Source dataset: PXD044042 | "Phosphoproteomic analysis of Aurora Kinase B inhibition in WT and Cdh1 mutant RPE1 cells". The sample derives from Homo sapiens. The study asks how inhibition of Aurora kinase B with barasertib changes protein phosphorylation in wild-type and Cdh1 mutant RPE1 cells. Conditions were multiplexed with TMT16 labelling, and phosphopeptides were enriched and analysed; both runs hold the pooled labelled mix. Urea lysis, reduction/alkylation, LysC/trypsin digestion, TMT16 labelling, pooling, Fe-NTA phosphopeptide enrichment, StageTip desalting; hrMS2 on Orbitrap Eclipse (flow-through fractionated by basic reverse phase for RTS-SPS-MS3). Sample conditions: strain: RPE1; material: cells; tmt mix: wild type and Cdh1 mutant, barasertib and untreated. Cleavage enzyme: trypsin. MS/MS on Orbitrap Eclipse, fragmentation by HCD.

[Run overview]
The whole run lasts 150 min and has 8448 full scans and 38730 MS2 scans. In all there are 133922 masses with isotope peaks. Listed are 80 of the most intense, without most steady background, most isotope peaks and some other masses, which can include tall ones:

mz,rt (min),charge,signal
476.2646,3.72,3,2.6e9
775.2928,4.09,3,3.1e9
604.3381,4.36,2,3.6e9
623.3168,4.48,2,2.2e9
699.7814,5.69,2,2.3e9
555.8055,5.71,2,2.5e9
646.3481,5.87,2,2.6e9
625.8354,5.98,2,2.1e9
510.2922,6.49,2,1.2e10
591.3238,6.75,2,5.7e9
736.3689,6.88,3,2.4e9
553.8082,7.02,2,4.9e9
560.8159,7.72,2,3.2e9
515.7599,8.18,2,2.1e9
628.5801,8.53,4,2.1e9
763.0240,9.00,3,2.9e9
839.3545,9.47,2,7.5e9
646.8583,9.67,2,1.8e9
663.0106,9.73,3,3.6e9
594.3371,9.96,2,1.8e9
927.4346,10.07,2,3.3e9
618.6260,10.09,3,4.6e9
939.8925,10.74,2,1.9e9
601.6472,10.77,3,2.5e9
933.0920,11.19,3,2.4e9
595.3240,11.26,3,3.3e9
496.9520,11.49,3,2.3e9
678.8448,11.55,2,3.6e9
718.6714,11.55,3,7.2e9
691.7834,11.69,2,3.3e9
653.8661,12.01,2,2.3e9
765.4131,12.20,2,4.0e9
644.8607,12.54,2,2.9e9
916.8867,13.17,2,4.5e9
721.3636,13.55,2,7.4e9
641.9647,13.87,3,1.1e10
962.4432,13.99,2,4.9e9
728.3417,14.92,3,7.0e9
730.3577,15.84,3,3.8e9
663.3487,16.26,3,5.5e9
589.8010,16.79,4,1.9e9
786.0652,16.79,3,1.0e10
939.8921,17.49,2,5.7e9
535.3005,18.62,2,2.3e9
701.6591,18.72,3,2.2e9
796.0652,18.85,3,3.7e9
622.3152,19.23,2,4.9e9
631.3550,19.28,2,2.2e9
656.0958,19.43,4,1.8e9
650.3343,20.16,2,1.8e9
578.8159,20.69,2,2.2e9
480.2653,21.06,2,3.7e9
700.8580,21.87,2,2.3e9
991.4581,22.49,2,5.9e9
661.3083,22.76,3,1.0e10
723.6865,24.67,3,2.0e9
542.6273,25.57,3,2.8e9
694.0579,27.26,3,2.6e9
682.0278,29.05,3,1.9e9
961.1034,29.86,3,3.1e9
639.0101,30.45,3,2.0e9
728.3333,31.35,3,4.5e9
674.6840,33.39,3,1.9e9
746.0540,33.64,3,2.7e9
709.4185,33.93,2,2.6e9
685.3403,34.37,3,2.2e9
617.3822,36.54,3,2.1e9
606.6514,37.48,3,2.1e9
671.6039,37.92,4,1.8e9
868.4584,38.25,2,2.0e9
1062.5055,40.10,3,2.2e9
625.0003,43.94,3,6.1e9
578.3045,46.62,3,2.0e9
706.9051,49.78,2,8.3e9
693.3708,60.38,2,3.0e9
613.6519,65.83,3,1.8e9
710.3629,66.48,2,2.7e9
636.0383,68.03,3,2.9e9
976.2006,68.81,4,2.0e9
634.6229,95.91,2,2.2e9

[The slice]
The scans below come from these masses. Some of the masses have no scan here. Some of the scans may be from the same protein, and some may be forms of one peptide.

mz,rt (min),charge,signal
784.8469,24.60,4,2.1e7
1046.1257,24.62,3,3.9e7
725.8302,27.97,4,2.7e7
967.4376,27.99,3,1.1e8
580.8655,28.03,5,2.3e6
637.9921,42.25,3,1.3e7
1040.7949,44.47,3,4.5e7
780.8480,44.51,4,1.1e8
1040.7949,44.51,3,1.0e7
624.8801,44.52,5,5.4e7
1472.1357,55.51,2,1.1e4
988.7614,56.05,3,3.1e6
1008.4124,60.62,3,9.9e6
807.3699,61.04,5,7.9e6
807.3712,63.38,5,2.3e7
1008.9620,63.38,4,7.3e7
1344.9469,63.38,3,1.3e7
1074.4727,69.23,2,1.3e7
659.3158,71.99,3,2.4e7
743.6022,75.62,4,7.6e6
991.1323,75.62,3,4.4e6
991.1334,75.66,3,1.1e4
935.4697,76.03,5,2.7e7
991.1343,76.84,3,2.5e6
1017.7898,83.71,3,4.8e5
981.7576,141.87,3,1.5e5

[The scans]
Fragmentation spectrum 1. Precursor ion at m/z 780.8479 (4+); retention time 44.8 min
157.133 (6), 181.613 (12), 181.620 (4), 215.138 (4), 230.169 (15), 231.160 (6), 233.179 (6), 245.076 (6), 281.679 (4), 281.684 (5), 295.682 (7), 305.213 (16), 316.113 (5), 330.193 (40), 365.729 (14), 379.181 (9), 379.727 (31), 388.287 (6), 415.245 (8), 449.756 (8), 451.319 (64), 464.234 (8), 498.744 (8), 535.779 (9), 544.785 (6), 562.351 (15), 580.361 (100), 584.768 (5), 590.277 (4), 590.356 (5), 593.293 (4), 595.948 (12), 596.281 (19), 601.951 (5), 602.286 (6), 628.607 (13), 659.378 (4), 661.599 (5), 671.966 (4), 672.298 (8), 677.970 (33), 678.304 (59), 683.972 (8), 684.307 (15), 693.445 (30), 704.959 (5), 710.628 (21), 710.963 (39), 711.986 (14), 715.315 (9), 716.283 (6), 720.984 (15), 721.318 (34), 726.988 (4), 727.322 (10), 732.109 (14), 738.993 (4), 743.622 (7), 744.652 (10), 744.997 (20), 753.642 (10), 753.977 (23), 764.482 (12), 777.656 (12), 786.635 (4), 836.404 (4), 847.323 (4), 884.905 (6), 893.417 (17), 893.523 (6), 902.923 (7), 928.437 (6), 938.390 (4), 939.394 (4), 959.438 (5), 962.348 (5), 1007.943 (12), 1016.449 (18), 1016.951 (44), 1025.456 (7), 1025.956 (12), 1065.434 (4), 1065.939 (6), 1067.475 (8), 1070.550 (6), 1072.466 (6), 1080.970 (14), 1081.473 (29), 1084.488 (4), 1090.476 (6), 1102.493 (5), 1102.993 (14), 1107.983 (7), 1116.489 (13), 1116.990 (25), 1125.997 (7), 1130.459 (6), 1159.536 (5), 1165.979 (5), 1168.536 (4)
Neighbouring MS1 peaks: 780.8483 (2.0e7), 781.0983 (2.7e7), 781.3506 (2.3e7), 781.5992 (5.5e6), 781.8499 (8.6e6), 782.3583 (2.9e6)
Best candidate: (+304.21)-RES(+79.97)VAS(+79.97)GDDRAEEDMDEAIEK(+304.21)
Certainty: secure, 99%
Not ruled out: none in contention
Protein: Microtubule-associated protein 1B (MAP1B, P46821)
Annotation:
- b1++, 231.160
- y2-H2O++, 281.679
- b2++, 295.682
- cleaved tag, 305.213
- internal-DEA, 316.113
- b3-H3PO4++, 330.193
- b3++, 379.181
- b4-H3PO4++, 379.727
- b5-H3PO4++, 415.245
- y1+, 451.319
- b5++, 464.234
- b6-H3PO4++, 498.744
- y2-H2O+, 562.351
- y2+, 580.361
- b8-H3PO4++, 584.768
- b2+, 590.356
- b3-H3PO4+, 659.378
- y3+, 693.445
- y4+, 764.482
- y5+, 893.523
- b16-H3PO4++, 1065.434
- b16-H3PO4++ M+1, 1065.939
- b8-H3PO4+, 1168.536

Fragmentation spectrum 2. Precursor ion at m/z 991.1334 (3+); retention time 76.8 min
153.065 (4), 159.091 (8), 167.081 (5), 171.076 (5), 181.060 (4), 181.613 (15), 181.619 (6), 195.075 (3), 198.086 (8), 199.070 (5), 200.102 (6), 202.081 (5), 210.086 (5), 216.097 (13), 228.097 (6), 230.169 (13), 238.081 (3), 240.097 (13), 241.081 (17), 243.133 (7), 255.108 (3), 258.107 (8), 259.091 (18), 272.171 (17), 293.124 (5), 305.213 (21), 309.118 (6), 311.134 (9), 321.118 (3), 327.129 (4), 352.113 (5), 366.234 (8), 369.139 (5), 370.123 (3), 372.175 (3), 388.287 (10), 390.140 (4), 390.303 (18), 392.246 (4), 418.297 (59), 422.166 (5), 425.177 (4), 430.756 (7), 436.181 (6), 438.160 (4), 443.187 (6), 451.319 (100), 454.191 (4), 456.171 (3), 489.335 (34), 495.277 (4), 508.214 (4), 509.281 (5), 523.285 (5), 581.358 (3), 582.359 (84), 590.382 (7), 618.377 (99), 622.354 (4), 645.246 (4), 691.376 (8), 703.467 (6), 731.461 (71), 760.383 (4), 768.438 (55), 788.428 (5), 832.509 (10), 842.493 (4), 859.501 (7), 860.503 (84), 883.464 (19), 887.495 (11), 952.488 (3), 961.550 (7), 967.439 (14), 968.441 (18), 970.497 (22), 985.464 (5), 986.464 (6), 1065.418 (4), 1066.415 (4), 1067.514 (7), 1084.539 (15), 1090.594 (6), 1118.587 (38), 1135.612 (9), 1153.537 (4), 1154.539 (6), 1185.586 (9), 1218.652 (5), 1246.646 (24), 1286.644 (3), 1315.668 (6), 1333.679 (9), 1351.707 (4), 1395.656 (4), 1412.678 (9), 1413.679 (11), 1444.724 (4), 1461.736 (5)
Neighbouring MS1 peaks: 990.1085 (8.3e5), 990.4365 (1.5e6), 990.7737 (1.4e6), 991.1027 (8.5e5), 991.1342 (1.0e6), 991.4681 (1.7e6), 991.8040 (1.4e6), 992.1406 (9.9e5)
Best candidate: (+304.21)-IAELEEEQSQGS(+79.97)TTNSDWMK(+304.21)
Certainty: probable, 90%
Not ruled out: (+304.21)-IAELEEEQSQGST(+79.97)TNSDWMK(+304.21) - outside chance, 10%
Protein: Microtubule-associated protein 1B (MAP1B, P46821)
Annotation (top candidate):
- imm(W), 159.091
- internal-QS-H2O, 198.086
- internal-NS, 202.081
- internal-QS, 216.097
- internal-EQ-H2O, 240.097
- internal-EE-H2O, 241.081
- internal-EL, 243.133
- internal-EQ, 258.107
- internal-EE, 259.091
- cleaved tag, 305.213
- internal-ELE, 372.175
- a1+, 390.303
- b1+, 418.297
- y1+, 451.319
- b2+, 489.335
- y2+, 582.359
- a3+, 590.382
- b3+, 618.377
- a4+, 703.467
- b4+, 731.461
- y3+, 768.438
- a5+, 832.509
- b5-H2O+, 842.493
- b5+, 860.503
- y4+, 883.464
- y5-H2O+, 952.488
- y5+, 970.497
- precursor-NH3+++, 985.464
- y6-NH3+, 1067.514
- y6+, 1084.539
- a7+, 1090.594
- b7+, 1118.587
- y7+, 1185.586
- a8+, 1218.652
- b8+, 1246.646
- y8+, 1286.644
- b9-H2O+, 1315.668
- b9+, 1333.679
- y10-H3PO4+, 1412.678
- y10-H3PO4+ M+1, 1413.679
- b10+, 1461.736

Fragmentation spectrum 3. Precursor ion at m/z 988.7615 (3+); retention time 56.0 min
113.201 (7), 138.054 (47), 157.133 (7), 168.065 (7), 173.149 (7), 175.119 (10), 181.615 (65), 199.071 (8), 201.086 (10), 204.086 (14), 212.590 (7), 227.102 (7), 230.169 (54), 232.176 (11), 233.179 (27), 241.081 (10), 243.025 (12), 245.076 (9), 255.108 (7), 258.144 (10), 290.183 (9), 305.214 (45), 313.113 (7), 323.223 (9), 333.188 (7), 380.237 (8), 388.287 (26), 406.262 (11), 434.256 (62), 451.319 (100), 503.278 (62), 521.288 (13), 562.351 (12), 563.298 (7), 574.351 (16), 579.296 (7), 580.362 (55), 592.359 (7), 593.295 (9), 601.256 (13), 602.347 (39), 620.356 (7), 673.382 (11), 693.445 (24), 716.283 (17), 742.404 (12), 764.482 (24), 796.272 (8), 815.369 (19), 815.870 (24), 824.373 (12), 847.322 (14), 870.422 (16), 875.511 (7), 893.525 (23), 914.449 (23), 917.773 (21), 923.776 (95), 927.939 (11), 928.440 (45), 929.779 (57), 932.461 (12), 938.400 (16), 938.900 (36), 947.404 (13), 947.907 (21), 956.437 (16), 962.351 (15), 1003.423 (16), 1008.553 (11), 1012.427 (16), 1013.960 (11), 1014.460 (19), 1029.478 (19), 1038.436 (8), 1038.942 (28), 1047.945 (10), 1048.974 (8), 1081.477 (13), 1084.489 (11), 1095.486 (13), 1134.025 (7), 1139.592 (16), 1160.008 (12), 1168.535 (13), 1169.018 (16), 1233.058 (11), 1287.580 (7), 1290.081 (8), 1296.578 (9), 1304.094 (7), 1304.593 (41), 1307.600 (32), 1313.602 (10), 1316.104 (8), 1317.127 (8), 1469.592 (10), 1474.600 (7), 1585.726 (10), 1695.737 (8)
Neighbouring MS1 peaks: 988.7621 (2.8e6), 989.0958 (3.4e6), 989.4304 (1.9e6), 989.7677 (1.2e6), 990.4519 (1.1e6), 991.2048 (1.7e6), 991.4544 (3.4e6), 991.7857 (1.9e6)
Against scan 1, the neutral mass is about 156.10 Da lighter. The peaks in common include scan 1's y1+, y2+, y3+, y4+ and y5+. Moved by the same mass: that scan's b2+ to 434.256 (b1+ here).
Best candidate: (+304.21)-ES(+79.97)VAS(+79.97)GDDRAEEDMDEAIEK(+304.21)
Certainty: secure, 99%
Not ruled out: none in contention
Protein: Microtubule-associated protein 1B (MAP1B, P46821)
Annotation:
- cleaved tag, 305.214
- a1+, 406.262
- b1+, 434.256
- y1+, 451.319
- b2-H3PO4+, 503.278
- y2-H2O+, 562.351
- y2+, 580.362
- b2+, 601.256
- b3-H3PO4+, 602.347
- b4-H3PO4+, 673.382
- y3+, 693.445
- y4+, 764.482
- b12-NH3++, 847.322
- y12++, 870.422
- y5-H2O+, 875.511
- y5+, 893.525
- y13++, 927.939
- y6+, 1008.553
- b7-H3PO4+, 1012.427
- y15++, 1013.960
- y15++ M+1, 1014.460
- y7+, 1139.592

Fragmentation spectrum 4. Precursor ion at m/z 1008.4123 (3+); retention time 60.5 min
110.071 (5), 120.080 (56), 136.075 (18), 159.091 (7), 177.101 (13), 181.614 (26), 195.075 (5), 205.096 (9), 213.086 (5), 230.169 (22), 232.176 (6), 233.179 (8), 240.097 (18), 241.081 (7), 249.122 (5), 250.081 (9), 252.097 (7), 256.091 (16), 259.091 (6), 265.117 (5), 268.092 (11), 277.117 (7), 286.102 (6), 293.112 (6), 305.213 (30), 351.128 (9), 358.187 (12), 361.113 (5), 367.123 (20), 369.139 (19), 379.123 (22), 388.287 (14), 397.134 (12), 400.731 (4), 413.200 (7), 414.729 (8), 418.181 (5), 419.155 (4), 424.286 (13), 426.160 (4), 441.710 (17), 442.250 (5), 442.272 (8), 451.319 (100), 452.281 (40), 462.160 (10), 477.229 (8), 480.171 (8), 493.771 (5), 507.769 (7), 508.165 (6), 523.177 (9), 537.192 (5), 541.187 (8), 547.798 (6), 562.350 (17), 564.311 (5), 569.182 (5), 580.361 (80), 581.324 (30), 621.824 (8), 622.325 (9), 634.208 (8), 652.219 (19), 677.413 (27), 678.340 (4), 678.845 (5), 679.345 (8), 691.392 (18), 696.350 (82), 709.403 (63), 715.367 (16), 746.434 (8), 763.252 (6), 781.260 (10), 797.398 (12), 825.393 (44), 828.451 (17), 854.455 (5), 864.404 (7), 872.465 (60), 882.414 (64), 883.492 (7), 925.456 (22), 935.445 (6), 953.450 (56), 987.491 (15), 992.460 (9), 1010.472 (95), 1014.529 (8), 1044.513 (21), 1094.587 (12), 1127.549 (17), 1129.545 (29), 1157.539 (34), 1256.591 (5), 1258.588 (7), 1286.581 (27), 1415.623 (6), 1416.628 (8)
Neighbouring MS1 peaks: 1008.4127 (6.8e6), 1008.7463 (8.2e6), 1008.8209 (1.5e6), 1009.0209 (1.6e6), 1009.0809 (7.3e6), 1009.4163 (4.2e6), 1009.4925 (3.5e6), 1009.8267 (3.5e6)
Best candidate: (+304.21)-FEDEGAGFEESS(+79.97)ET(+79.97)GDYEEK(+304.21)
Certainty: uncertain, 50%
Not ruled out: (+304.21)-FEDEGAGFEES(+79.97)SET(+79.97)GDYEEK(+304.21) - uncertain, 40%; (+304.21)-FEDEGAGFEES(+79.97)S(+79.97)ETGDYEEK(+304.21) - outside chance, 5%
Protein: Microtubule-associated protein 1B (MAP1B, P46821)
Annotation (top candidate):
- imm(F), 120.080
- imm(Y), 136.075
- internal-GF-CO, 177.101
- internal-GF, 205.096
- internal-EE-H2O, 241.081
- internal-FE-CO, 249.122
- internal-EE, 259.091
- internal-YE-CO, 265.117
- internal-FE, 277.117
- internal-YE, 293.112
- cleaved tag, 305.213
- a1+, 424.286
- y1+, 451.319
- b1+, 452.281
- y2-H2O+, 562.350
- y2+, 580.361
- b2+, 581.324
- b3-H2O+, 678.340
- y3-H2O+, 691.392
- b3+, 696.350
- y3+, 709.403
- a4+, 797.398
- b4+, 825.393
- y4-H2O+, 854.455
- b5-H2O+, 864.404
- y4+, 872.465
- b5+, 882.414
- a6+, 925.456
- b6-H2O+, 935.445
- b6+, 953.450
- y5+, 987.491
- b7-H2O+, 992.460
- b7+, 1010.472
- y6+, 1044.513
- y7-H3PO4+, 1127.549
- a8+, 1129.545
- b8+, 1157.539
- y8-H3PO4+, 1256.591
- a9+, 1258.588
- b9+, 1286.581
- b10+, 1415.623
- b10+ M+1, 1416.628

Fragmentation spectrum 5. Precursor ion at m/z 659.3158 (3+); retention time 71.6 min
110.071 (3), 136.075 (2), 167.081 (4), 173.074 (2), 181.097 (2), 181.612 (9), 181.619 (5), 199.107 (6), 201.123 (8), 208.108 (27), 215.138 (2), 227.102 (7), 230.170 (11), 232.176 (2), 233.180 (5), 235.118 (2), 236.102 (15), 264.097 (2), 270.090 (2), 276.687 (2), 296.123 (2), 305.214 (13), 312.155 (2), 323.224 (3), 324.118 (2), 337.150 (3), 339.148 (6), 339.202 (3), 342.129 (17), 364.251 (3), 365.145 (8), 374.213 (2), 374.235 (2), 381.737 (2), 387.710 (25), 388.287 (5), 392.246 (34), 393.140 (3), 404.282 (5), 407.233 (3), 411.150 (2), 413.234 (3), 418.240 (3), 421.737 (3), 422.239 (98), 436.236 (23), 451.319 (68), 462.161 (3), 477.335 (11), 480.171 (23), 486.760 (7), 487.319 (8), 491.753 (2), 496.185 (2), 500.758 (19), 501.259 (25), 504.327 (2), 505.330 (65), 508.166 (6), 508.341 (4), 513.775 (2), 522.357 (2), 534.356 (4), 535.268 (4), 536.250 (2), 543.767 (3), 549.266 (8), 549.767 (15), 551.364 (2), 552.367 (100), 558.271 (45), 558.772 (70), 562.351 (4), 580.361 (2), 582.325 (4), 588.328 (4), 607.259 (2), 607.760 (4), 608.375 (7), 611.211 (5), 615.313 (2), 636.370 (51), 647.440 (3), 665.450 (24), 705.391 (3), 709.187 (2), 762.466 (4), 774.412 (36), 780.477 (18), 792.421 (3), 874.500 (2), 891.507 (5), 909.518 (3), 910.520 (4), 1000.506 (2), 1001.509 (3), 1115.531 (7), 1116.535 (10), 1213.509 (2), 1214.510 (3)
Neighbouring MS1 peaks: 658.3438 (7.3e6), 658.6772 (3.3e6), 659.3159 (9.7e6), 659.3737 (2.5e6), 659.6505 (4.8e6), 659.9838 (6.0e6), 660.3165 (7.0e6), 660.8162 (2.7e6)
Best candidate: (+304.21)-SLMS(+79.97)S(+79.97)PEDLTK(+304.21)
Certainty: secure, 99%
Not ruled out: none in contention
Protein: Microtubule-associated protein 1B (MAP1B, P46821)
Annotation:
- y2++, 276.687
- cleaved tag, 305.214
- internal-PED-H2O, 324.118
- internal-PED, 342.129
- a1+, 364.251
- y4-H2O++, 381.737
- b1+, 392.246
- y1+, 451.319
- a2+, 477.335
- b2-H2O+, 487.319
- b2+, 505.330
- y2-H2O+, 534.356
- y2+, 552.367
- a3+, 608.375
- b3+, 636.370
- y3-H2O+, 647.440
- y3+, 665.450
- b4-H3PO4+, 705.391
- y4-H2O+, 762.466
- y4+, 780.477
- y5-H2O+, 891.507
- y5+, 909.518
- b8-H3PO4+, 1213.509

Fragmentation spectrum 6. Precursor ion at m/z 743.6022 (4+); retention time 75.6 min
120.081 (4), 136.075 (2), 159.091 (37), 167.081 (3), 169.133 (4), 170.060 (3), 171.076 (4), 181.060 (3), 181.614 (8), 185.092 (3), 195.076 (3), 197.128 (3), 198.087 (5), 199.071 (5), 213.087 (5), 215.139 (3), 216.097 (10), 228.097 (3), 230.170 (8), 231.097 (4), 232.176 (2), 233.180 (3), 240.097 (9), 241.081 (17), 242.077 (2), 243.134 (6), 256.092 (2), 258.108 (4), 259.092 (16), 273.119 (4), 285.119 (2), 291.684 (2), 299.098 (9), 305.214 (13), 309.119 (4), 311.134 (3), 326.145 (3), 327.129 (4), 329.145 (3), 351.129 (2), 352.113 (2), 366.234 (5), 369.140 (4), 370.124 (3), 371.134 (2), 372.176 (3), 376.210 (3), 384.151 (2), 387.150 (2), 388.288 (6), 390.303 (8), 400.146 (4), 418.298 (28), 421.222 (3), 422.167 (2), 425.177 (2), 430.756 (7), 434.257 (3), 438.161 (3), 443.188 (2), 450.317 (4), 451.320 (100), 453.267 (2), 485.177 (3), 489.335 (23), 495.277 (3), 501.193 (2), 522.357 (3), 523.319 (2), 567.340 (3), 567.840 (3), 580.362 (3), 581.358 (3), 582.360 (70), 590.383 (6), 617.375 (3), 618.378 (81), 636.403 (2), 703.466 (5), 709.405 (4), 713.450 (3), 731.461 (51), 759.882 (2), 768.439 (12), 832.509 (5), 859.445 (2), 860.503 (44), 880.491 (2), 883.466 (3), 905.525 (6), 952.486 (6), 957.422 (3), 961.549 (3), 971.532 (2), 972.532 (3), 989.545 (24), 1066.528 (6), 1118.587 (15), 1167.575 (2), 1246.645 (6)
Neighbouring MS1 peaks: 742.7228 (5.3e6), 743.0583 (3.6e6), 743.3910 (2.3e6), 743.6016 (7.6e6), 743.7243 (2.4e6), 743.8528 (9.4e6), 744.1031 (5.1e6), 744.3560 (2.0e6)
The same neutral mass as scan 2, in a different charge state. A modification may sit on another residue here, which would move the fragments between the two sites. The peaks in common include that scan's b4+, b5+, b7+, b8+, y1+, y2+, y3+ and y4+.
Best candidate: (+304.21)-IAELEEEQSQGSTTNS(+79.97)DWMK(+304.21)
Certainty: probable, 95%
Not ruled out: none in contention
Protein: Microtubule-associated protein 1B (MAP1B, P46821)
Annotation:
- imm(W), 159.091
- internal-QS-H2O, 198.087
- internal-EL-CO, 215.139
- internal-QS, 216.097
- internal-EE-CO, 231.097
- internal-EQ-H2O, 240.097
- internal-EE-H2O, 241.081
- internal-EL, 243.134
- internal-EQ, 258.108
- internal-EE, 259.092
- internal-SQG, 273.119
- y2++, 291.684
- cleaved tag, 305.214
- internal-EEQ-H2O, 369.140
- internal-ELE, 372.176
- y3-NH3++, 376.210
- internal-EEQ, 387.150
- a1+, 390.303
- b1+, 418.298
- y1+, 451.320
- b2+, 489.335
- y2+, 582.360
- a3+, 590.383
- b3+, 618.378
- a4+, 703.466
- b4-H2O+, 713.450
- b4+, 731.461
- y3+, 768.439
- a5+, 832.509
- b5+, 860.503
- y4+, 883.466
- y5-H3PO4+, 952.486
- a6+, 961.549
- b6-H2O+, 971.532
- b6+, 989.545
- y6-H3PO4+, 1066.528
- b7+, 1118.587
- y7-H3PO4+, 1167.575
- b8+, 1246.645

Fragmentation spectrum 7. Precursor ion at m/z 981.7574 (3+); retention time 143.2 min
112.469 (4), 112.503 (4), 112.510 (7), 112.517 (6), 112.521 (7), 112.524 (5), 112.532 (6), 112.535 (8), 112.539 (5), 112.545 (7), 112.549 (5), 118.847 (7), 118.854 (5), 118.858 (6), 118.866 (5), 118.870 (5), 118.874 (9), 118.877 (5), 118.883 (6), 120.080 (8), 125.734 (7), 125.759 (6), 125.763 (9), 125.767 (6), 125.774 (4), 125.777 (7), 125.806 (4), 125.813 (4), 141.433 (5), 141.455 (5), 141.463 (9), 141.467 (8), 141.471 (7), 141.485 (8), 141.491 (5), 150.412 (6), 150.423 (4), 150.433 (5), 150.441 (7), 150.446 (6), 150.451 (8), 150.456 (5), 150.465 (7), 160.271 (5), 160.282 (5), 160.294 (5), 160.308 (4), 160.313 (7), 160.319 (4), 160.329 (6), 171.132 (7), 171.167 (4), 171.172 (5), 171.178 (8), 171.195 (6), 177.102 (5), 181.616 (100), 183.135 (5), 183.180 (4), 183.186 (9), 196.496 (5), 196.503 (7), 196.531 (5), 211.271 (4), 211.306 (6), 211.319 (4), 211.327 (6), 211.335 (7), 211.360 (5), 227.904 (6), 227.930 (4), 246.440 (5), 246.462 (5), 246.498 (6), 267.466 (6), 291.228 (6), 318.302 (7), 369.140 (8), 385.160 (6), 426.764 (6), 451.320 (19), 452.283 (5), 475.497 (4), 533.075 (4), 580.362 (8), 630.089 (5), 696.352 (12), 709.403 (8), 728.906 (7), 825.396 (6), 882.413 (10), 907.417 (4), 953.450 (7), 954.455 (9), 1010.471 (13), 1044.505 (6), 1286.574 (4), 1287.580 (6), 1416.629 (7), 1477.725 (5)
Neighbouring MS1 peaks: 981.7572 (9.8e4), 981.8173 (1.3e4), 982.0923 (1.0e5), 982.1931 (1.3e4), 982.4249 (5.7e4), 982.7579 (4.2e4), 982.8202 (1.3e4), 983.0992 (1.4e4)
Best candidate: (+304.21)-FEDEGAGFEES(+79.97)SETGDYEEK(+304.21)
Certainty: outside chance, 35%
Not ruled out: (+304.21)-FEDEGAGFEESS(+79.97)ETGDYEEK(+304.21) - outside chance, 35%; (+304.21)-FEDEGAGFEESSET(+79.97)GDYEEK(+304.21) - outside chance, 20%; (+304.21)-FEDEGAGFEESSETGDY(+79.97)EEK(+304.21) - outside chance, 10%
Protein: Microtubule-associated protein 1B (MAP1B, P46821)
Annotation (top candidate):
- imm(F), 120.080
- y1+, 451.320
- b1+, 452.283
- y2+, 580.362
- b3+, 696.352
- y3+, 709.403
- b4+, 825.396
- b5+, 882.413
- b6+, 953.450
- b7+, 1010.471
- y6+, 1044.505
- b9+, 1286.574
- b9+ M+1, 1287.580

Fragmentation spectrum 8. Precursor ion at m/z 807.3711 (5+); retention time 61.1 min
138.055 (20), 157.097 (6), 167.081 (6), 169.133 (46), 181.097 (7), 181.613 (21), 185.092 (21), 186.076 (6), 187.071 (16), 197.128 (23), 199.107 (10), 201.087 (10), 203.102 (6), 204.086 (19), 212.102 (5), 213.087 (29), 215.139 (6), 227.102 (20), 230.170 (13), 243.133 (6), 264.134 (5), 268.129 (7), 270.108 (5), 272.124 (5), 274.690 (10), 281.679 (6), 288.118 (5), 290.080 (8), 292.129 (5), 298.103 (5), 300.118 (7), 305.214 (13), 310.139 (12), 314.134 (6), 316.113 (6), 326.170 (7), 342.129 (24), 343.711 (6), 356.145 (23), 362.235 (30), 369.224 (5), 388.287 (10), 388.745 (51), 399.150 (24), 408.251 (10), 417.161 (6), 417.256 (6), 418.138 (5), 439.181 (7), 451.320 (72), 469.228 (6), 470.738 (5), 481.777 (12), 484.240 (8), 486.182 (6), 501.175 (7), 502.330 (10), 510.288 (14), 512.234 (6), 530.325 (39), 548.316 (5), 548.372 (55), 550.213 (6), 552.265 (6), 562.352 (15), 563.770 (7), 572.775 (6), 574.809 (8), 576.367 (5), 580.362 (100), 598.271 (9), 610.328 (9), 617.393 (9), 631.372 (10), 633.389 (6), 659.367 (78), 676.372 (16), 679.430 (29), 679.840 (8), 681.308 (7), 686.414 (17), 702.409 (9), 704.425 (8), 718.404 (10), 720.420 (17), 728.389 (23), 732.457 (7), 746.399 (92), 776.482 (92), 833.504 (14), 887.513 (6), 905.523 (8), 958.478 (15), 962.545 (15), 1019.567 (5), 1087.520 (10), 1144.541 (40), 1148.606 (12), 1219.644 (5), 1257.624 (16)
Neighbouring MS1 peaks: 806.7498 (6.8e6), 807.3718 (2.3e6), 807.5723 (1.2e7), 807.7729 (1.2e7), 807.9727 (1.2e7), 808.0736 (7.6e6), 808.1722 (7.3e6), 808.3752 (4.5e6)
Best candidate: (+304.21)-GPAESPDEGITTTEGEGEC(+57.02)EQT(+79.97)PEELEPVEK(+304.21)
Certainty: uncertain, 60%
Not ruled out: (+304.21)-GPAESPDEGITTT(+79.97)EGEGEC(+57.02)EQTPEELEPVEK(+304.21) - outside chance, 15%; (+304.21)-GPAESPDEGITT(+79.97)TEGEGEC(+57.02)EQTPEELEPVEK(+304.21) - outside chance, 10%
Protein: Microtubule-associated protein 1B (MAP1B, P46821)
Annotation (top candidate):
- internal-SP-CO, 157.097
- internal-SP-H2O, 167.081
- internal-PV-CO, 169.133
- internal-SP, 185.092
- internal-EG, 187.071
- internal-PV, 197.128
- internal-PE-CO, 199.107
- internal-AE, 201.087
- internal-TT, 203.102
- internal-PD, 213.087
- internal-IT, 215.139
- internal-PE, 227.102
- internal-EL, 243.133
- internal-AES-H2O, 270.108
- y2-H2O++, 281.679
- internal-AES, 288.118
- internal-EC(+57.02), 290.080
- internal-EGE-H2O, 298.103
- internal-SPD, 300.118
- cleaved tag, 305.214
- internal-ESP, 314.134
- internal-EGE, 316.113
- internal-EPV, 326.170
- internal-PDE, 342.129
- internal-PEE, 356.145
- b1+, 362.235
- y4++, 388.745
- internal-PDEG, 399.150
- internal-TEGE, 417.161
- internal-C(+57.02)EQ, 418.138
- y1+, 451.320
- internal-PEEL, 469.228
- a3+, 502.330
- internal-PDEGI, 512.234
- b3+, 530.325
- y2-H2O+, 562.352
- y2+, 580.362
- internal-PEELE, 598.271
- a4+, 631.372
- b4+, 659.367
- y3+, 679.430
- a5+, 718.404
- b5-H2O+, 728.389
- b5+, 746.399
- y4+, 776.482
- y5-H2O+, 887.513
- y5+, 905.523
- b7+, 958.478
- b8+, 1087.520
- b9+, 1144.541
- b10+, 1257.624

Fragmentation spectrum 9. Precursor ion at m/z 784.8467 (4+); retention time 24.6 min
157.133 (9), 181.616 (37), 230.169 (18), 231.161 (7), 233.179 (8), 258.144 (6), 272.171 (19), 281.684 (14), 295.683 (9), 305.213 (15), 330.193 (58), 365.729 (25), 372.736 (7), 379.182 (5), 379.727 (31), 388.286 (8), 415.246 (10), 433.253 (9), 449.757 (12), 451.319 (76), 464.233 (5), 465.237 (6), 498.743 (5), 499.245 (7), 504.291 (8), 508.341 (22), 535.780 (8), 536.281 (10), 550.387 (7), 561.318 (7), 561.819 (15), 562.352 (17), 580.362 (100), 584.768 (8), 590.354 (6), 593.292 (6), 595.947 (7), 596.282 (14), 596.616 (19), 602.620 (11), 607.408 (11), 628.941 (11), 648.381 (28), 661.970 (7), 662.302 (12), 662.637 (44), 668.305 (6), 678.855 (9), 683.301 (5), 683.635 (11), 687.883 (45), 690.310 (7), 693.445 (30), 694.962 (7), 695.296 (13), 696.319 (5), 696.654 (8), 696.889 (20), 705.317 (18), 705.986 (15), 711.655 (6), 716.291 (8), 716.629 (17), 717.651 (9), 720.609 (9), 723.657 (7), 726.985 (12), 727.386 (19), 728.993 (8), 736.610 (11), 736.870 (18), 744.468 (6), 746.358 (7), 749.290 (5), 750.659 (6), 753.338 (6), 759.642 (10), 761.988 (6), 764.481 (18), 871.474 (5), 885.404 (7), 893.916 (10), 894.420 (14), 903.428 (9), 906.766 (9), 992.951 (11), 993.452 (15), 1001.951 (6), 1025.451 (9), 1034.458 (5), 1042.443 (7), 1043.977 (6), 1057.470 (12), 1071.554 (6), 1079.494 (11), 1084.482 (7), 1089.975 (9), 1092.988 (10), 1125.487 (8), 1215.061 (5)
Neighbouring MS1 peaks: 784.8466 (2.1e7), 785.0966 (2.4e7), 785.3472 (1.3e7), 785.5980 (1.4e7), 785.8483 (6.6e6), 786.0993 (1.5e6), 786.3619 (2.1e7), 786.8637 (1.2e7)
Compared with scan 1, the neutral mass is about 16.00 Da heavier. Recurring here: scan 1's b2+, b2++, b3++, b5++, y1+, y2+, y3+ and y4+.
Best candidate: (+304.21)-RES(+79.97)VAS(+79.97)GDDRAEEDM(+15.99)DEAIEK(+304.21)
Certainty: secure, 99%
Not ruled out: none in contention
Protein: Microtubule-associated protein 1B (MAP1B, P46821)
Annotation:
- b1++, 231.161
- b2++, 295.683
- cleaved tag, 305.213
- b3-H3PO4++, 330.193
- b3++, 379.182
- b4-H3PO4++, 379.727
- b5-H3PO4++, 415.246
- y1+, 451.319
- b5++, 464.233
- b6-H3PO4++, 498.743
- b6-H3PO4++ M+1, 499.245
- y2-H2O+, 562.352
- y2+, 580.362
- b8-H3PO4++, 584.768
- b2+, 590.354
- y14+++, 662.637
- y3+, 693.445
- y4+, 764.481
- y14++, 993.452

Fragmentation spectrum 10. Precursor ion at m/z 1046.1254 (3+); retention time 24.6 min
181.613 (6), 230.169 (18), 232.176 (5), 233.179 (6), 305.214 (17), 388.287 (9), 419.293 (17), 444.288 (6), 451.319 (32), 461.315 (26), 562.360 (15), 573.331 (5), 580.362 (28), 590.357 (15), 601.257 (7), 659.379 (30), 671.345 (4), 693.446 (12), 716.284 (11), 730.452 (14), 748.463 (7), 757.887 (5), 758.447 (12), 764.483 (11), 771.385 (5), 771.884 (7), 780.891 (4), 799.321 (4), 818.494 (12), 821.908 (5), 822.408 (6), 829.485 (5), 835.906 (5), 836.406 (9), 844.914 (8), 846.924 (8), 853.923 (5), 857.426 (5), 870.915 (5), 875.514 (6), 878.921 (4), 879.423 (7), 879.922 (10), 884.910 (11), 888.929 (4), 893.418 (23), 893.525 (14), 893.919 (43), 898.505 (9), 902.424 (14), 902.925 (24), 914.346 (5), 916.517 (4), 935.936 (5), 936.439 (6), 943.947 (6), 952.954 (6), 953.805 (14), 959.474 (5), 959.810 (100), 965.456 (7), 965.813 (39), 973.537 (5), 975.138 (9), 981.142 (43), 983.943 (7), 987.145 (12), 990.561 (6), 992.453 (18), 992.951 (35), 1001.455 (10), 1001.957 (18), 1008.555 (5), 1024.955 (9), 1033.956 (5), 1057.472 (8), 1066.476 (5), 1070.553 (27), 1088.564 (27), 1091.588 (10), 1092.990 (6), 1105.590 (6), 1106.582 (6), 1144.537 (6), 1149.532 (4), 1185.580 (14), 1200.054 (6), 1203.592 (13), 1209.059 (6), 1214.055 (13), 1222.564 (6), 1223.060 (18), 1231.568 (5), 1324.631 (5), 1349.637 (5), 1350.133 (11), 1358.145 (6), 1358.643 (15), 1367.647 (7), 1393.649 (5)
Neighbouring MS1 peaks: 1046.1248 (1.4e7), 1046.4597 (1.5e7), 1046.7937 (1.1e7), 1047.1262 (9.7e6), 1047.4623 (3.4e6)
The same neutral mass as scan 9, in a different charge state and at about the same time. The peaks in common include scan 9's b2+, y1+, y2+, y3+ and y4+.
Best candidate: (+304.21)-RES(+79.97)VAS(+79.97)GDDRAEEDM(+15.99)DEAIEK(+304.21)
Certainty: secure, 99%
Not ruled out: none in contention
Protein: Microtubule-associated protein 1B (MAP1B, P46821)
Annotation:
- cleaved tag, 305.214
- y1+, 451.319
- b1+, 461.315
- a2+, 562.360
- b2-NH3+, 573.331
- y2+, 580.362
- b2+, 590.357
- b3-H3PO4+, 659.379
- y3+, 693.446
- b4-H3PO4+, 758.447
- y4+, 764.483
- b5-H3PO4+, 829.485
- y5-H2O+, 875.514
- y5+, 893.525
- y13++, 935.936
- y13++ M+1, 936.439
- y6+, 1008.555
- y7-CH4SO+, 1091.588

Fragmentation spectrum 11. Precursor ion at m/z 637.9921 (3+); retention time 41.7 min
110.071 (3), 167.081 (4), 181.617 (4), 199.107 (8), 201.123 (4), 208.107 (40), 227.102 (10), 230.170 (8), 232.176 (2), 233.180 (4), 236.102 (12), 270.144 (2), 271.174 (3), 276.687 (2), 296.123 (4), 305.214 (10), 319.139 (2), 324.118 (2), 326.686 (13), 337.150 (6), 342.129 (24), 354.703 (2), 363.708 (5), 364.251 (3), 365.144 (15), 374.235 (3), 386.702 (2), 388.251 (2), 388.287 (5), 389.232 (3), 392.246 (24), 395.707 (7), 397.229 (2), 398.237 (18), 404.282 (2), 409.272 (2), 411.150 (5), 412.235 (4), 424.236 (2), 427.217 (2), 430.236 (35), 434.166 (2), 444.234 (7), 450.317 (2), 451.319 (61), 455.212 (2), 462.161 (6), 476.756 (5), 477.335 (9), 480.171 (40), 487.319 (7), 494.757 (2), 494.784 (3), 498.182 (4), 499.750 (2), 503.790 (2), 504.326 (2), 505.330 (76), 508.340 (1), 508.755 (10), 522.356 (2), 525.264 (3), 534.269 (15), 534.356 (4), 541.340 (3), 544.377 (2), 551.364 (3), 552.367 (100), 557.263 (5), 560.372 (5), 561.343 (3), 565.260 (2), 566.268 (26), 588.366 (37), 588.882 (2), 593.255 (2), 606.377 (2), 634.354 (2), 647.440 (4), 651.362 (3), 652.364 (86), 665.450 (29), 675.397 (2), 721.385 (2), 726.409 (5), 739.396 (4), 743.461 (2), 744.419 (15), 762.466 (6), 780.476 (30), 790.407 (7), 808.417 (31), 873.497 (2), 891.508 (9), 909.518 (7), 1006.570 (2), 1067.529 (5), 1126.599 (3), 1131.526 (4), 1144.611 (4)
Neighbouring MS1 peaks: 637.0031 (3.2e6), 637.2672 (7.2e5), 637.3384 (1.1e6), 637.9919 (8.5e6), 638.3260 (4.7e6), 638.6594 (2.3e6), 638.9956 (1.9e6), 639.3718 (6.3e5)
Against scan 5, this peptide measures about 63.97 Da lighter. Recurring here: scan 5's b1+, b2+, y1+, y2+, y2++, y3+, y4+ and y5+.
Best candidate: (+304.21)-SLM(+15.99)SS(+79.97)PEDLTK(+304.21)
Certainty: secure, 98%
Not ruled out: none in contention
Protein: Microtubule-associated protein 1B (MAP1B, P46821)
Annotation:
- internal-PE-CO, 199.107
- internal-PE, 227.102
- y2++, 276.687
- cleaved tag, 305.214
- internal-PED-H2O, 324.118
- internal-PED, 342.129
- a1+, 364.251
- b1+, 392.246
- y1+, 451.319
- internal-PEDL, 455.212
- a2+, 477.335
- b2-H2O+, 487.319
- y6-H2O++, 494.784
- y6++, 503.790
- b2+, 505.330
- y2-H2O+, 534.356
- y2+, 552.367
- b3-CH4SO+, 588.366
- b3-H2O+, 634.354
- y3-H2O+, 647.440
- b3+, 652.364
- y3+, 665.450
- b4-CH4SO+, 675.397
- b4-H2O+, 721.385
- b4+, 739.396
- y4-H2O+, 762.466
- y4+, 780.476
- b5-H3PO4+, 808.417
- y5-H2O+, 891.508
- y5+, 909.518
- y6+, 1006.570

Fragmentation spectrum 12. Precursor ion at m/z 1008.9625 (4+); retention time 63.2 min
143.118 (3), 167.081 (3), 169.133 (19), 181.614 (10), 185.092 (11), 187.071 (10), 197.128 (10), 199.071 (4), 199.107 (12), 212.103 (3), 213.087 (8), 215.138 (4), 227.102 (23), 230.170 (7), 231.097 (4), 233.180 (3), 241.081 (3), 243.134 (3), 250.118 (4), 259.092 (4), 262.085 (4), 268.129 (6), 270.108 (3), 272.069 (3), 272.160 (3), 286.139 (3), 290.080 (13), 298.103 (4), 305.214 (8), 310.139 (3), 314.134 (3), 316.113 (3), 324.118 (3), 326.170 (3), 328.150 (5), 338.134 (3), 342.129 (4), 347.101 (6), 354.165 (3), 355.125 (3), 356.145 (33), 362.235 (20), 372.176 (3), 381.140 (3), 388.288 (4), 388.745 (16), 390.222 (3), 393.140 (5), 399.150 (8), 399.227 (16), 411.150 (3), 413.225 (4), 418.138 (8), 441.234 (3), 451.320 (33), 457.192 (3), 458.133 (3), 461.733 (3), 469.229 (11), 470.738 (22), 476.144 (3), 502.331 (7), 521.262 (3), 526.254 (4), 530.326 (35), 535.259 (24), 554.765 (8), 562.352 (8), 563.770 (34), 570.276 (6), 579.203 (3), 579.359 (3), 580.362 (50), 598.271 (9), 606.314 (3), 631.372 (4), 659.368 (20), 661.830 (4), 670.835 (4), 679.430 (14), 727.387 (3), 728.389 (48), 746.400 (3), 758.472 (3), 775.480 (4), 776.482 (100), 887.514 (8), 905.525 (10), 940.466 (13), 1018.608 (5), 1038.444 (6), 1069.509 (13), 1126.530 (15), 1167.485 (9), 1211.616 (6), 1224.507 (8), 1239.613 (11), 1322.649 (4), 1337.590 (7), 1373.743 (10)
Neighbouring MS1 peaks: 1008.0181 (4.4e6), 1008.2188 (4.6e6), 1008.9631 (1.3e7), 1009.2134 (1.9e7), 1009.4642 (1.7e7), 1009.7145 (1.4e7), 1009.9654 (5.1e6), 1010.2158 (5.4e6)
Best candidate: (+304.21)-GPAES(+79.97)PDEGITTTEGEGEC(+57.02)EQTPEELEPVEK(+304.21)
Certainty: secure, 99%
Not ruled out: none in contention
Protein: Microtubule-associated protein 1B (MAP1B, P46821)
Annotation:
- internal-PV-CO, 169.133
- internal-PD-CO, 185.092
- internal-EG, 187.071
- internal-PV, 197.128
- internal-TP, 199.107
- internal-PD, 213.087
- internal-IT, 215.138
- internal-PE, 227.102
- internal-TE, 231.097
- internal-EE-H2O, 241.081
- internal-EL, 243.134
- internal-EE, 259.092
- internal-EC(+57.02)-CO, 262.085
- internal-EC(+57.02)-H2O, 272.069
- internal-GIT, 272.160
- internal-EC(+57.02), 290.080
- internal-EGE-H2O, 298.103
- cleaved tag, 305.214
- internal-TPE-H2O, 310.139
- internal-EGE, 316.113
- internal-PDE-H2O, 324.118
- internal-EPV, 326.170
- internal-TPE, 328.150
- internal-PEE-H2O, 338.134
- internal-PDE, 342.129
- internal-GEC(+57.02), 347.101
- internal-EEL-H2O, 354.165
- internal-PEE, 356.145
- b1+, 362.235
- internal-EEL, 372.176
- y4++, 388.745
- internal-PDEG, 399.150
- internal-C(+57.02)EQ, 418.138
- y1+, 451.320
- internal-TPEE, 457.192
- internal-PEEL, 469.229
- internal-EGEC(+57.02), 476.144
- a3+, 502.331
- b3+, 530.326
- y2-H2O+, 562.352
- y2+, 580.362
- internal-PEELE, 598.271
- a4+, 631.372
- b4+, 659.368
- y3+, 679.430
- b5-H3PO4+, 728.389
- y4-H2O+, 758.472
- y4+, 776.482
- y5-H2O+, 887.514
- y5+, 905.525
- b7-H3PO4+, 940.466
- y6+, 1018.608
- b7+, 1038.444
- b8-H3PO4+, 1069.509
- b9-H3PO4+, 1126.530
- b8+, 1167.485
- b9+, 1224.507
- b10-H3PO4+, 1239.613
- b10+, 1337.590
- y9+, 1373.743

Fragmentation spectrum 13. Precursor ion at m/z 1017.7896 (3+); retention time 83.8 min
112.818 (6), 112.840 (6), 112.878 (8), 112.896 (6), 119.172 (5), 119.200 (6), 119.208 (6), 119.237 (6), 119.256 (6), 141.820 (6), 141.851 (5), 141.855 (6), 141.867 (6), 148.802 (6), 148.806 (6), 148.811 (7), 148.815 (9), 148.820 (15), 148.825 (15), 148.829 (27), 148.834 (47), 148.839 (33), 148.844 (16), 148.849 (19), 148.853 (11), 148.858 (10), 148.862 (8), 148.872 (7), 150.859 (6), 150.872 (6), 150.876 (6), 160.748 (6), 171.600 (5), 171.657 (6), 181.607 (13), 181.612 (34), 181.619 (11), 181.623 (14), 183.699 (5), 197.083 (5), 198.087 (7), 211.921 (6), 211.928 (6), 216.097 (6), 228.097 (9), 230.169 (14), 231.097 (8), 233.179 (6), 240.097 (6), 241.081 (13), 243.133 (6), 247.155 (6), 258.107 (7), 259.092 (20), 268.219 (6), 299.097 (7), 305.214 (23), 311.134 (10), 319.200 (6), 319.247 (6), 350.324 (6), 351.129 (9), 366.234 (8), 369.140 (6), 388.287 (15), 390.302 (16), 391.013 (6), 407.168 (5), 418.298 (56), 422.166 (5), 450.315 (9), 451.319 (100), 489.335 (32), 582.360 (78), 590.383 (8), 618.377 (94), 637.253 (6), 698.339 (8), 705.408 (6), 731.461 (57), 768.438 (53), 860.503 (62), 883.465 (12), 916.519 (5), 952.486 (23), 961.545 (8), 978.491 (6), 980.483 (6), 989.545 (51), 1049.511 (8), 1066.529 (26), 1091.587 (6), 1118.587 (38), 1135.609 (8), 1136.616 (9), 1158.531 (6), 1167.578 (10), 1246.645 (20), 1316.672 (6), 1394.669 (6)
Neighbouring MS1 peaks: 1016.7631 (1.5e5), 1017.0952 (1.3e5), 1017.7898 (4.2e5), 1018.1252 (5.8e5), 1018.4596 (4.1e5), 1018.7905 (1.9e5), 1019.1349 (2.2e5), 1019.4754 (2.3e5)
Best candidate: (+304.21)-IAELEEEQSQGS(+79.97)TTNS(+79.97)DWMK(+304.21)
Certainty: uncertain, 45%
Not ruled out: (+304.21)-IAELEEEQSQGST(+79.97)TNS(+79.97)DWMK(+304.21) - outside chance, 25%; (+304.21)-IAELEEEQS(+79.97)QGSTTNS(+79.97)DWMK(+304.21) - outside chance, 20%
Protein: Microtubule-associated protein 1B (MAP1B, P46821)
Annotation (top candidate):
- internal-QS-H2O, 198.087
- internal-QS, 216.097
- internal-EE-CO, 231.097
- internal-EQ-H2O, 240.097
- internal-EE-H2O, 241.081
- internal-EL, 243.133
- internal-EQ, 258.107
- internal-EE, 259.092
- cleaved tag, 305.214
- a1+, 390.302
- b1+, 418.298
- y1+, 451.319
- b2+, 489.335
- y2+, 582.360
- a3+, 590.383
- b3+, 618.377
- b4+, 731.461
- y3+, 768.438
- b5+, 860.503
- y4+, 883.465
- y5-H3PO4+, 952.486
- a6+, 961.545
- b6+, 989.545
- y6-H3PO4+, 1066.529
- b7+, 1118.587
- y7-H3PO4+, 1167.578
- b8+, 1246.645

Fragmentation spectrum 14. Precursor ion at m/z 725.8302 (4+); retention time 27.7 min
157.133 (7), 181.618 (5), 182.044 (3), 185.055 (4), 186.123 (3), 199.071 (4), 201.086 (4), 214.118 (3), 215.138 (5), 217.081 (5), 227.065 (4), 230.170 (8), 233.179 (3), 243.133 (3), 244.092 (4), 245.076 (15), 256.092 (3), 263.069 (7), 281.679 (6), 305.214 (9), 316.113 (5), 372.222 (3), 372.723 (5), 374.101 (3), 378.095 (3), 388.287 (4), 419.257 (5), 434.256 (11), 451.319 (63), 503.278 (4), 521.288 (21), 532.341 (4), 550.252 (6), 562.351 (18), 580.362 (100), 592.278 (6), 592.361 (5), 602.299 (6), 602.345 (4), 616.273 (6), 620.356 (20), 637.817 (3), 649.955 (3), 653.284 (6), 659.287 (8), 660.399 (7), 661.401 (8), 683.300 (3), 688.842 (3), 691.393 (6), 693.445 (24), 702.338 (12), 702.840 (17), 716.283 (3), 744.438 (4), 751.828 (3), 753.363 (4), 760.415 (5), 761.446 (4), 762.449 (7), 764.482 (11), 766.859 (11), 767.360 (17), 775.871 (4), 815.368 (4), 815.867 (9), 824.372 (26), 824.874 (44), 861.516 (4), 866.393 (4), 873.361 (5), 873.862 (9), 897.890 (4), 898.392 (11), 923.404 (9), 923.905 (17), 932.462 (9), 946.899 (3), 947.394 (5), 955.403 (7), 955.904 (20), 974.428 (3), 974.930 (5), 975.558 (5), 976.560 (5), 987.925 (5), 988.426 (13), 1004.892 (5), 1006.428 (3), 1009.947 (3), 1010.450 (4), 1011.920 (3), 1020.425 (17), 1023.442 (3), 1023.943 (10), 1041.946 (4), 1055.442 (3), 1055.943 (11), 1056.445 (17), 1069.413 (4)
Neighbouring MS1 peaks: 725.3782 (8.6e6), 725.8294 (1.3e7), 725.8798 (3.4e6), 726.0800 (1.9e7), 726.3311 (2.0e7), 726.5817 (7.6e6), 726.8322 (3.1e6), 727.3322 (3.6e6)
Against scan 3, this peptide measures about 63.97 Da lighter. Shared peaks include that scan's b1+, y1+, y2+, y3+ and y4+.
Best candidate: (+304.21)-ESVAS(+79.97)GDDRAEEDM(+15.99)DEAIEK(+304.21)
Certainty: secure, 99%
Not ruled out: none in contention
Protein: Microtubule-associated protein 1B (MAP1B, P46821)
Annotation:
- internal-AE, 201.086
- internal-IE-CO, 215.138
- internal-ED-CO, 217.081
- internal-ED-H2O, 227.065
- internal-IE, 243.133
- internal-ED, 245.076
- internal-DM(+15.99), 263.069
- y2-H2O++, 281.679
- cleaved tag, 305.214
- internal-DEA, 316.113
- internal-DM(+15.99)D, 378.095
- b1+, 434.256
- y1+, 451.319
- b2-H2O+, 503.278
- b2+, 521.288
- y2-H2O+, 562.351
- y2+, 580.362
- a3+, 592.361
- b9-H3PO4++, 602.299
- b3-H2O+, 602.345
- b3+, 620.356
- b10-H3PO4++, 637.817
- b4+, 691.393
- y3+, 693.445
- b11-H3PO4++, 702.338
- b11-H3PO4++ M+1, 702.840
- b5-H3PO4+, 760.415
- y4+, 764.482
- b12-H3PO4++, 766.859
- b12-H3PO4++ M+1, 767.360
- b13-H3PO4++, 824.372
- b13-H3PO4++ M+1, 824.874
- b13++, 873.361
- b13++ M+1, 873.862
- b14-H3PO4++, 897.890
- b7-H3PO4+, 932.462
- b15-H3PO4++, 955.403
- b17-H3PO4++, 1055.442

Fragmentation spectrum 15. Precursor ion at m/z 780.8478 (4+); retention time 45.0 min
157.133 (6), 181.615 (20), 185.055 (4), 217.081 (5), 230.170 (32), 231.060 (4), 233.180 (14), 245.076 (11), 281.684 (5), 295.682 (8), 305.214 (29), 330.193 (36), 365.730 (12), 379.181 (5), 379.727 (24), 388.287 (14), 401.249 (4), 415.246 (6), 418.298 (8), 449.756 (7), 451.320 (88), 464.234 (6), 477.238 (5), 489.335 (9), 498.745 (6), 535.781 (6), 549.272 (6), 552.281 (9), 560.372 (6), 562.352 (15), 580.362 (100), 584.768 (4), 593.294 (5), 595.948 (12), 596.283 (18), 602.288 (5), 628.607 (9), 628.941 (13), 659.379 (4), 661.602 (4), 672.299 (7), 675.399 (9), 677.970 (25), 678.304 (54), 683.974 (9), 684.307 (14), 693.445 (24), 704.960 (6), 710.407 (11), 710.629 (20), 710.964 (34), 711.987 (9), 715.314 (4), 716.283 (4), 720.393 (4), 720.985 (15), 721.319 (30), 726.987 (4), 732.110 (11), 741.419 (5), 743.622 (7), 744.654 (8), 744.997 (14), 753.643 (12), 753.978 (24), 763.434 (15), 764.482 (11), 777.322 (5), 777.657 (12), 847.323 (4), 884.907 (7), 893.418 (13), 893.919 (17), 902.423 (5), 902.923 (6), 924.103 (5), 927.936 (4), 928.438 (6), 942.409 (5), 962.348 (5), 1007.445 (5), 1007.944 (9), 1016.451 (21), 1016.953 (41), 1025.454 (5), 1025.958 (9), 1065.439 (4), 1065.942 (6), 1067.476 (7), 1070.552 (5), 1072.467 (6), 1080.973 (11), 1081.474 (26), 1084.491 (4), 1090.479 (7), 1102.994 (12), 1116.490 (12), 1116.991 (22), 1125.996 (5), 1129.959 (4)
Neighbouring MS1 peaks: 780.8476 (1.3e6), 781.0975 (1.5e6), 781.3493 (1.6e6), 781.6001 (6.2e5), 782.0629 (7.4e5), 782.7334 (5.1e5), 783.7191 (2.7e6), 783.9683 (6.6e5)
The same precursor as scan 1 and at about the same time. Shared peaks include scan 1's b2++, b3++, b5++, y1+, y2+, y3+ and y4+.
Best candidate: (+304.21)-RES(+79.97)VAS(+79.97)GDDRAEEDMDEAIEK(+304.21)
Certainty: secure, 99%
Not ruled out: none in contention
Protein: Microtubule-associated protein 1B (MAP1B, P46821)
Annotation:
- b2++, 295.682
- cleaved tag, 305.214
- b3-H3PO4++, 330.193
- b3++, 379.181
- b4-H3PO4++, 379.727
- b5-H3PO4++, 415.246
- y1+, 451.320
- b5++, 464.234
- b6-H3PO4++, 498.745
- y2-H2O+, 562.352
- y2+, 580.362
- b8-H3PO4++, 584.768
- b3-H3PO4+, 659.379
- y3+, 693.445
- y4+, 764.482
- y13++, 927.936
- y13++ M+1, 928.438
- b14-H3PO4++, 942.409
- b16-H3PO4++, 1065.439
- b16-H3PO4++ M+1, 1065.942
- b17-H3PO4++, 1129.959

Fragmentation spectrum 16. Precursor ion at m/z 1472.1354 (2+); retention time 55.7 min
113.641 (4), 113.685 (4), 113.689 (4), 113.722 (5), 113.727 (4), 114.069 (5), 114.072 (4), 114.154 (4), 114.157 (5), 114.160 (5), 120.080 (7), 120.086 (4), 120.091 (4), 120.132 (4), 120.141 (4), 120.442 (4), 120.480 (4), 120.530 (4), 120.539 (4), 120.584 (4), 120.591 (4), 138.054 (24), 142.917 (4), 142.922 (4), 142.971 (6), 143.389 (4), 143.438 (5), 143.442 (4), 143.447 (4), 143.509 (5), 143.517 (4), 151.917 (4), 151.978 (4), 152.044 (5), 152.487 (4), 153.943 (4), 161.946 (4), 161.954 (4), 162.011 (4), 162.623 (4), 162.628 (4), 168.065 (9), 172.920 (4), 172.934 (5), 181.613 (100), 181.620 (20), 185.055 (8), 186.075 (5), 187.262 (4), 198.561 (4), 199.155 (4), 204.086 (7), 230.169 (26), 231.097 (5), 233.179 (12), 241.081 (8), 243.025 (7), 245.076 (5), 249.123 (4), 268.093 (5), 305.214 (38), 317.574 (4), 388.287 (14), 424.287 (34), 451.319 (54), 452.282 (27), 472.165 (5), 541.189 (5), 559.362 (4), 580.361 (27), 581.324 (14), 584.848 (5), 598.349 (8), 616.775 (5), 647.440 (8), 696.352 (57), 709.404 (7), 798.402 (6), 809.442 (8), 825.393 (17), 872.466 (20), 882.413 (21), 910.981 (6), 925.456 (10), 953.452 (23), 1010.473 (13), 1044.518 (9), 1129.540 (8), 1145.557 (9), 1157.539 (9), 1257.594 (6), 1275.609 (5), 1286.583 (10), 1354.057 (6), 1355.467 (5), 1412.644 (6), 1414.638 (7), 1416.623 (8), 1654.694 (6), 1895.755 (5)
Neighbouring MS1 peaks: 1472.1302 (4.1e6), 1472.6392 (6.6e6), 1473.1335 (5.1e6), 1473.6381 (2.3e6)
Best candidate: (+304.21)-FEDEGAGFEES(+79.97)SETGDYEEK(+304.21)
Certainty: uncertain, 60%
Not ruled out: (+304.21)-FEDEGAGFEESS(+79.97)ETGDYEEK(+304.21) - outside chance, 35%
Protein: Microtubule-associated protein 1B (MAP1B, P46821)
Annotation (top candidate):
- imm(F), 120.080
- cleaved tag, 305.214
- a1+, 424.287
- y1+, 451.319
- b1+, 452.282
- y2+, 580.361
- b2+, 581.324
- b3+, 696.352
- y3+, 709.404
- b4+, 825.393
- y4+, 872.466
- b5+, 882.413
- a6+, 925.456
- b6+, 953.452
- b7+, 1010.473
- y6+, 1044.518
- a8+, 1129.540
- y7+, 1145.557
- b8+, 1157.539
- b9+, 1286.583

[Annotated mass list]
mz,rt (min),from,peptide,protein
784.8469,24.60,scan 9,(+304.21)-RES(+79.97)VAS(+79.97)GDDRAEEDM(+15.99)DEAIEK(+304.21),MAP1B
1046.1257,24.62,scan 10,(+304.21)-RES(+79.97)VAS(+79.97)GDDRAEEDM(+15.99)DEAIEK(+304.21),MAP1B
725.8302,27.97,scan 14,(+304.21)-ESVAS(+79.97)GDDRAEEDM(+15.99)DEAIEK(+304.21),MAP1B
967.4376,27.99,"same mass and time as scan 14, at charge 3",(+304.21)-ESVAS(+79.97)GDDRAEEDM(+15.99)DEAIEK(+304.21),MAP1B
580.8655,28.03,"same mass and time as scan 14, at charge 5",(+304.21)-ESVAS(+79.97)GDDRAEEDM(+15.99)DEAIEK(+304.21),MAP1B
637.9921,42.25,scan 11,(+304.21)-SLM(+15.99)SS(+79.97)PEDLTK(+304.21),MAP1B
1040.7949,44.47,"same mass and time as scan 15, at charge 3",(+304.21)-RES(+79.97)VAS(+79.97)GDDRAEEDMDEAIEK(+304.21),MAP1B
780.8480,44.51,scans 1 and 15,(+304.21)-RES(+79.97)VAS(+79.97)GDDRAEEDMDEAIEK(+304.21),MAP1B
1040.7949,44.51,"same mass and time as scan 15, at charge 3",(+304.21)-RES(+79.97)VAS(+79.97)GDDRAEEDMDEAIEK(+304.21),MAP1B
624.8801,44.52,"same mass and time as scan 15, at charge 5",(+304.21)-RES(+79.97)VAS(+79.97)GDDRAEEDMDEAIEK(+304.21),MAP1B
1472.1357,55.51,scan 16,(+304.21)-FEDEGAGFEES(+79.97)SETGDYEEK(+304.21) (site uncertain),MAP1B
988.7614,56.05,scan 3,(+304.21)-ES(+79.97)VAS(+79.97)GDDRAEEDMDEAIEK(+304.21),MAP1B
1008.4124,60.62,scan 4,(+304.21)-FEDEGAGFEESS(+79.97)ET(+79.97)GDYEEK(+304.21) (site uncertain),MAP1B
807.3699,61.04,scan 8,(+304.21)-GPAESPDEGITTTEGEGEC(+57.02)EQT(+79.97)PEELEPVEK(+304.21) (site uncertain),MAP1B
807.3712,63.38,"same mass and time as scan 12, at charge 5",(+304.21)-GPAES(+79.97)PDEGITTTEGEGEC(+57.02)EQTPEELEPVEK(+304.21),MAP1B
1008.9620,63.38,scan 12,(+304.21)-GPAES(+79.97)PDEGITTTEGEGEC(+57.02)EQTPEELEPVEK(+304.21),MAP1B
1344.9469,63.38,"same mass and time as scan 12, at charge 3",(+304.21)-GPAES(+79.97)PDEGITTTEGEGEC(+57.02)EQTPEELEPVEK(+304.21),MAP1B
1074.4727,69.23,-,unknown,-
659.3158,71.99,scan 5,(+304.21)-SLMS(+79.97)S(+79.97)PEDLTK(+304.21),MAP1B
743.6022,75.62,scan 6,(+304.21)-IAELEEEQSQGSTTNS(+79.97)DWMK(+304.21),MAP1B
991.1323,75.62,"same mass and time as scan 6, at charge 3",(+304.21)-IAELEEEQSQGSTTNS(+79.97)DWMK(+304.21),MAP1B
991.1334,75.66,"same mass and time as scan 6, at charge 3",(+304.21)-IAELEEEQSQGSTTNS(+79.97)DWMK(+304.21),MAP1B
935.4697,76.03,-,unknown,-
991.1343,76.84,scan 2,(+304.21)-IAELEEEQSQGS(+79.97)TTNSDWMK(+304.21) (site uncertain),MAP1B
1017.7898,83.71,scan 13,(+304.21)-IAELEEEQSQGS(+79.97)TTNS(+79.97)DWMK(+304.21) (site uncertain),MAP1B
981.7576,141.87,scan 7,(+304.21)-FEDEGAGFEES(+79.97)SETGDYEEK(+304.21) (site uncertain),MAP1B

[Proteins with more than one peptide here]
- Scans 1, 2, 3, 4, 5, 6, 7, 8, 9, 10, 11, 12, 13, 14, 15 and 16: 6 peptides of Microtubule-associated protein 1B (MAP1B, P46821). These scans cover residues 328-347, 828-838, 887-917, 926-945 and 990-1010 of its 2468 residues.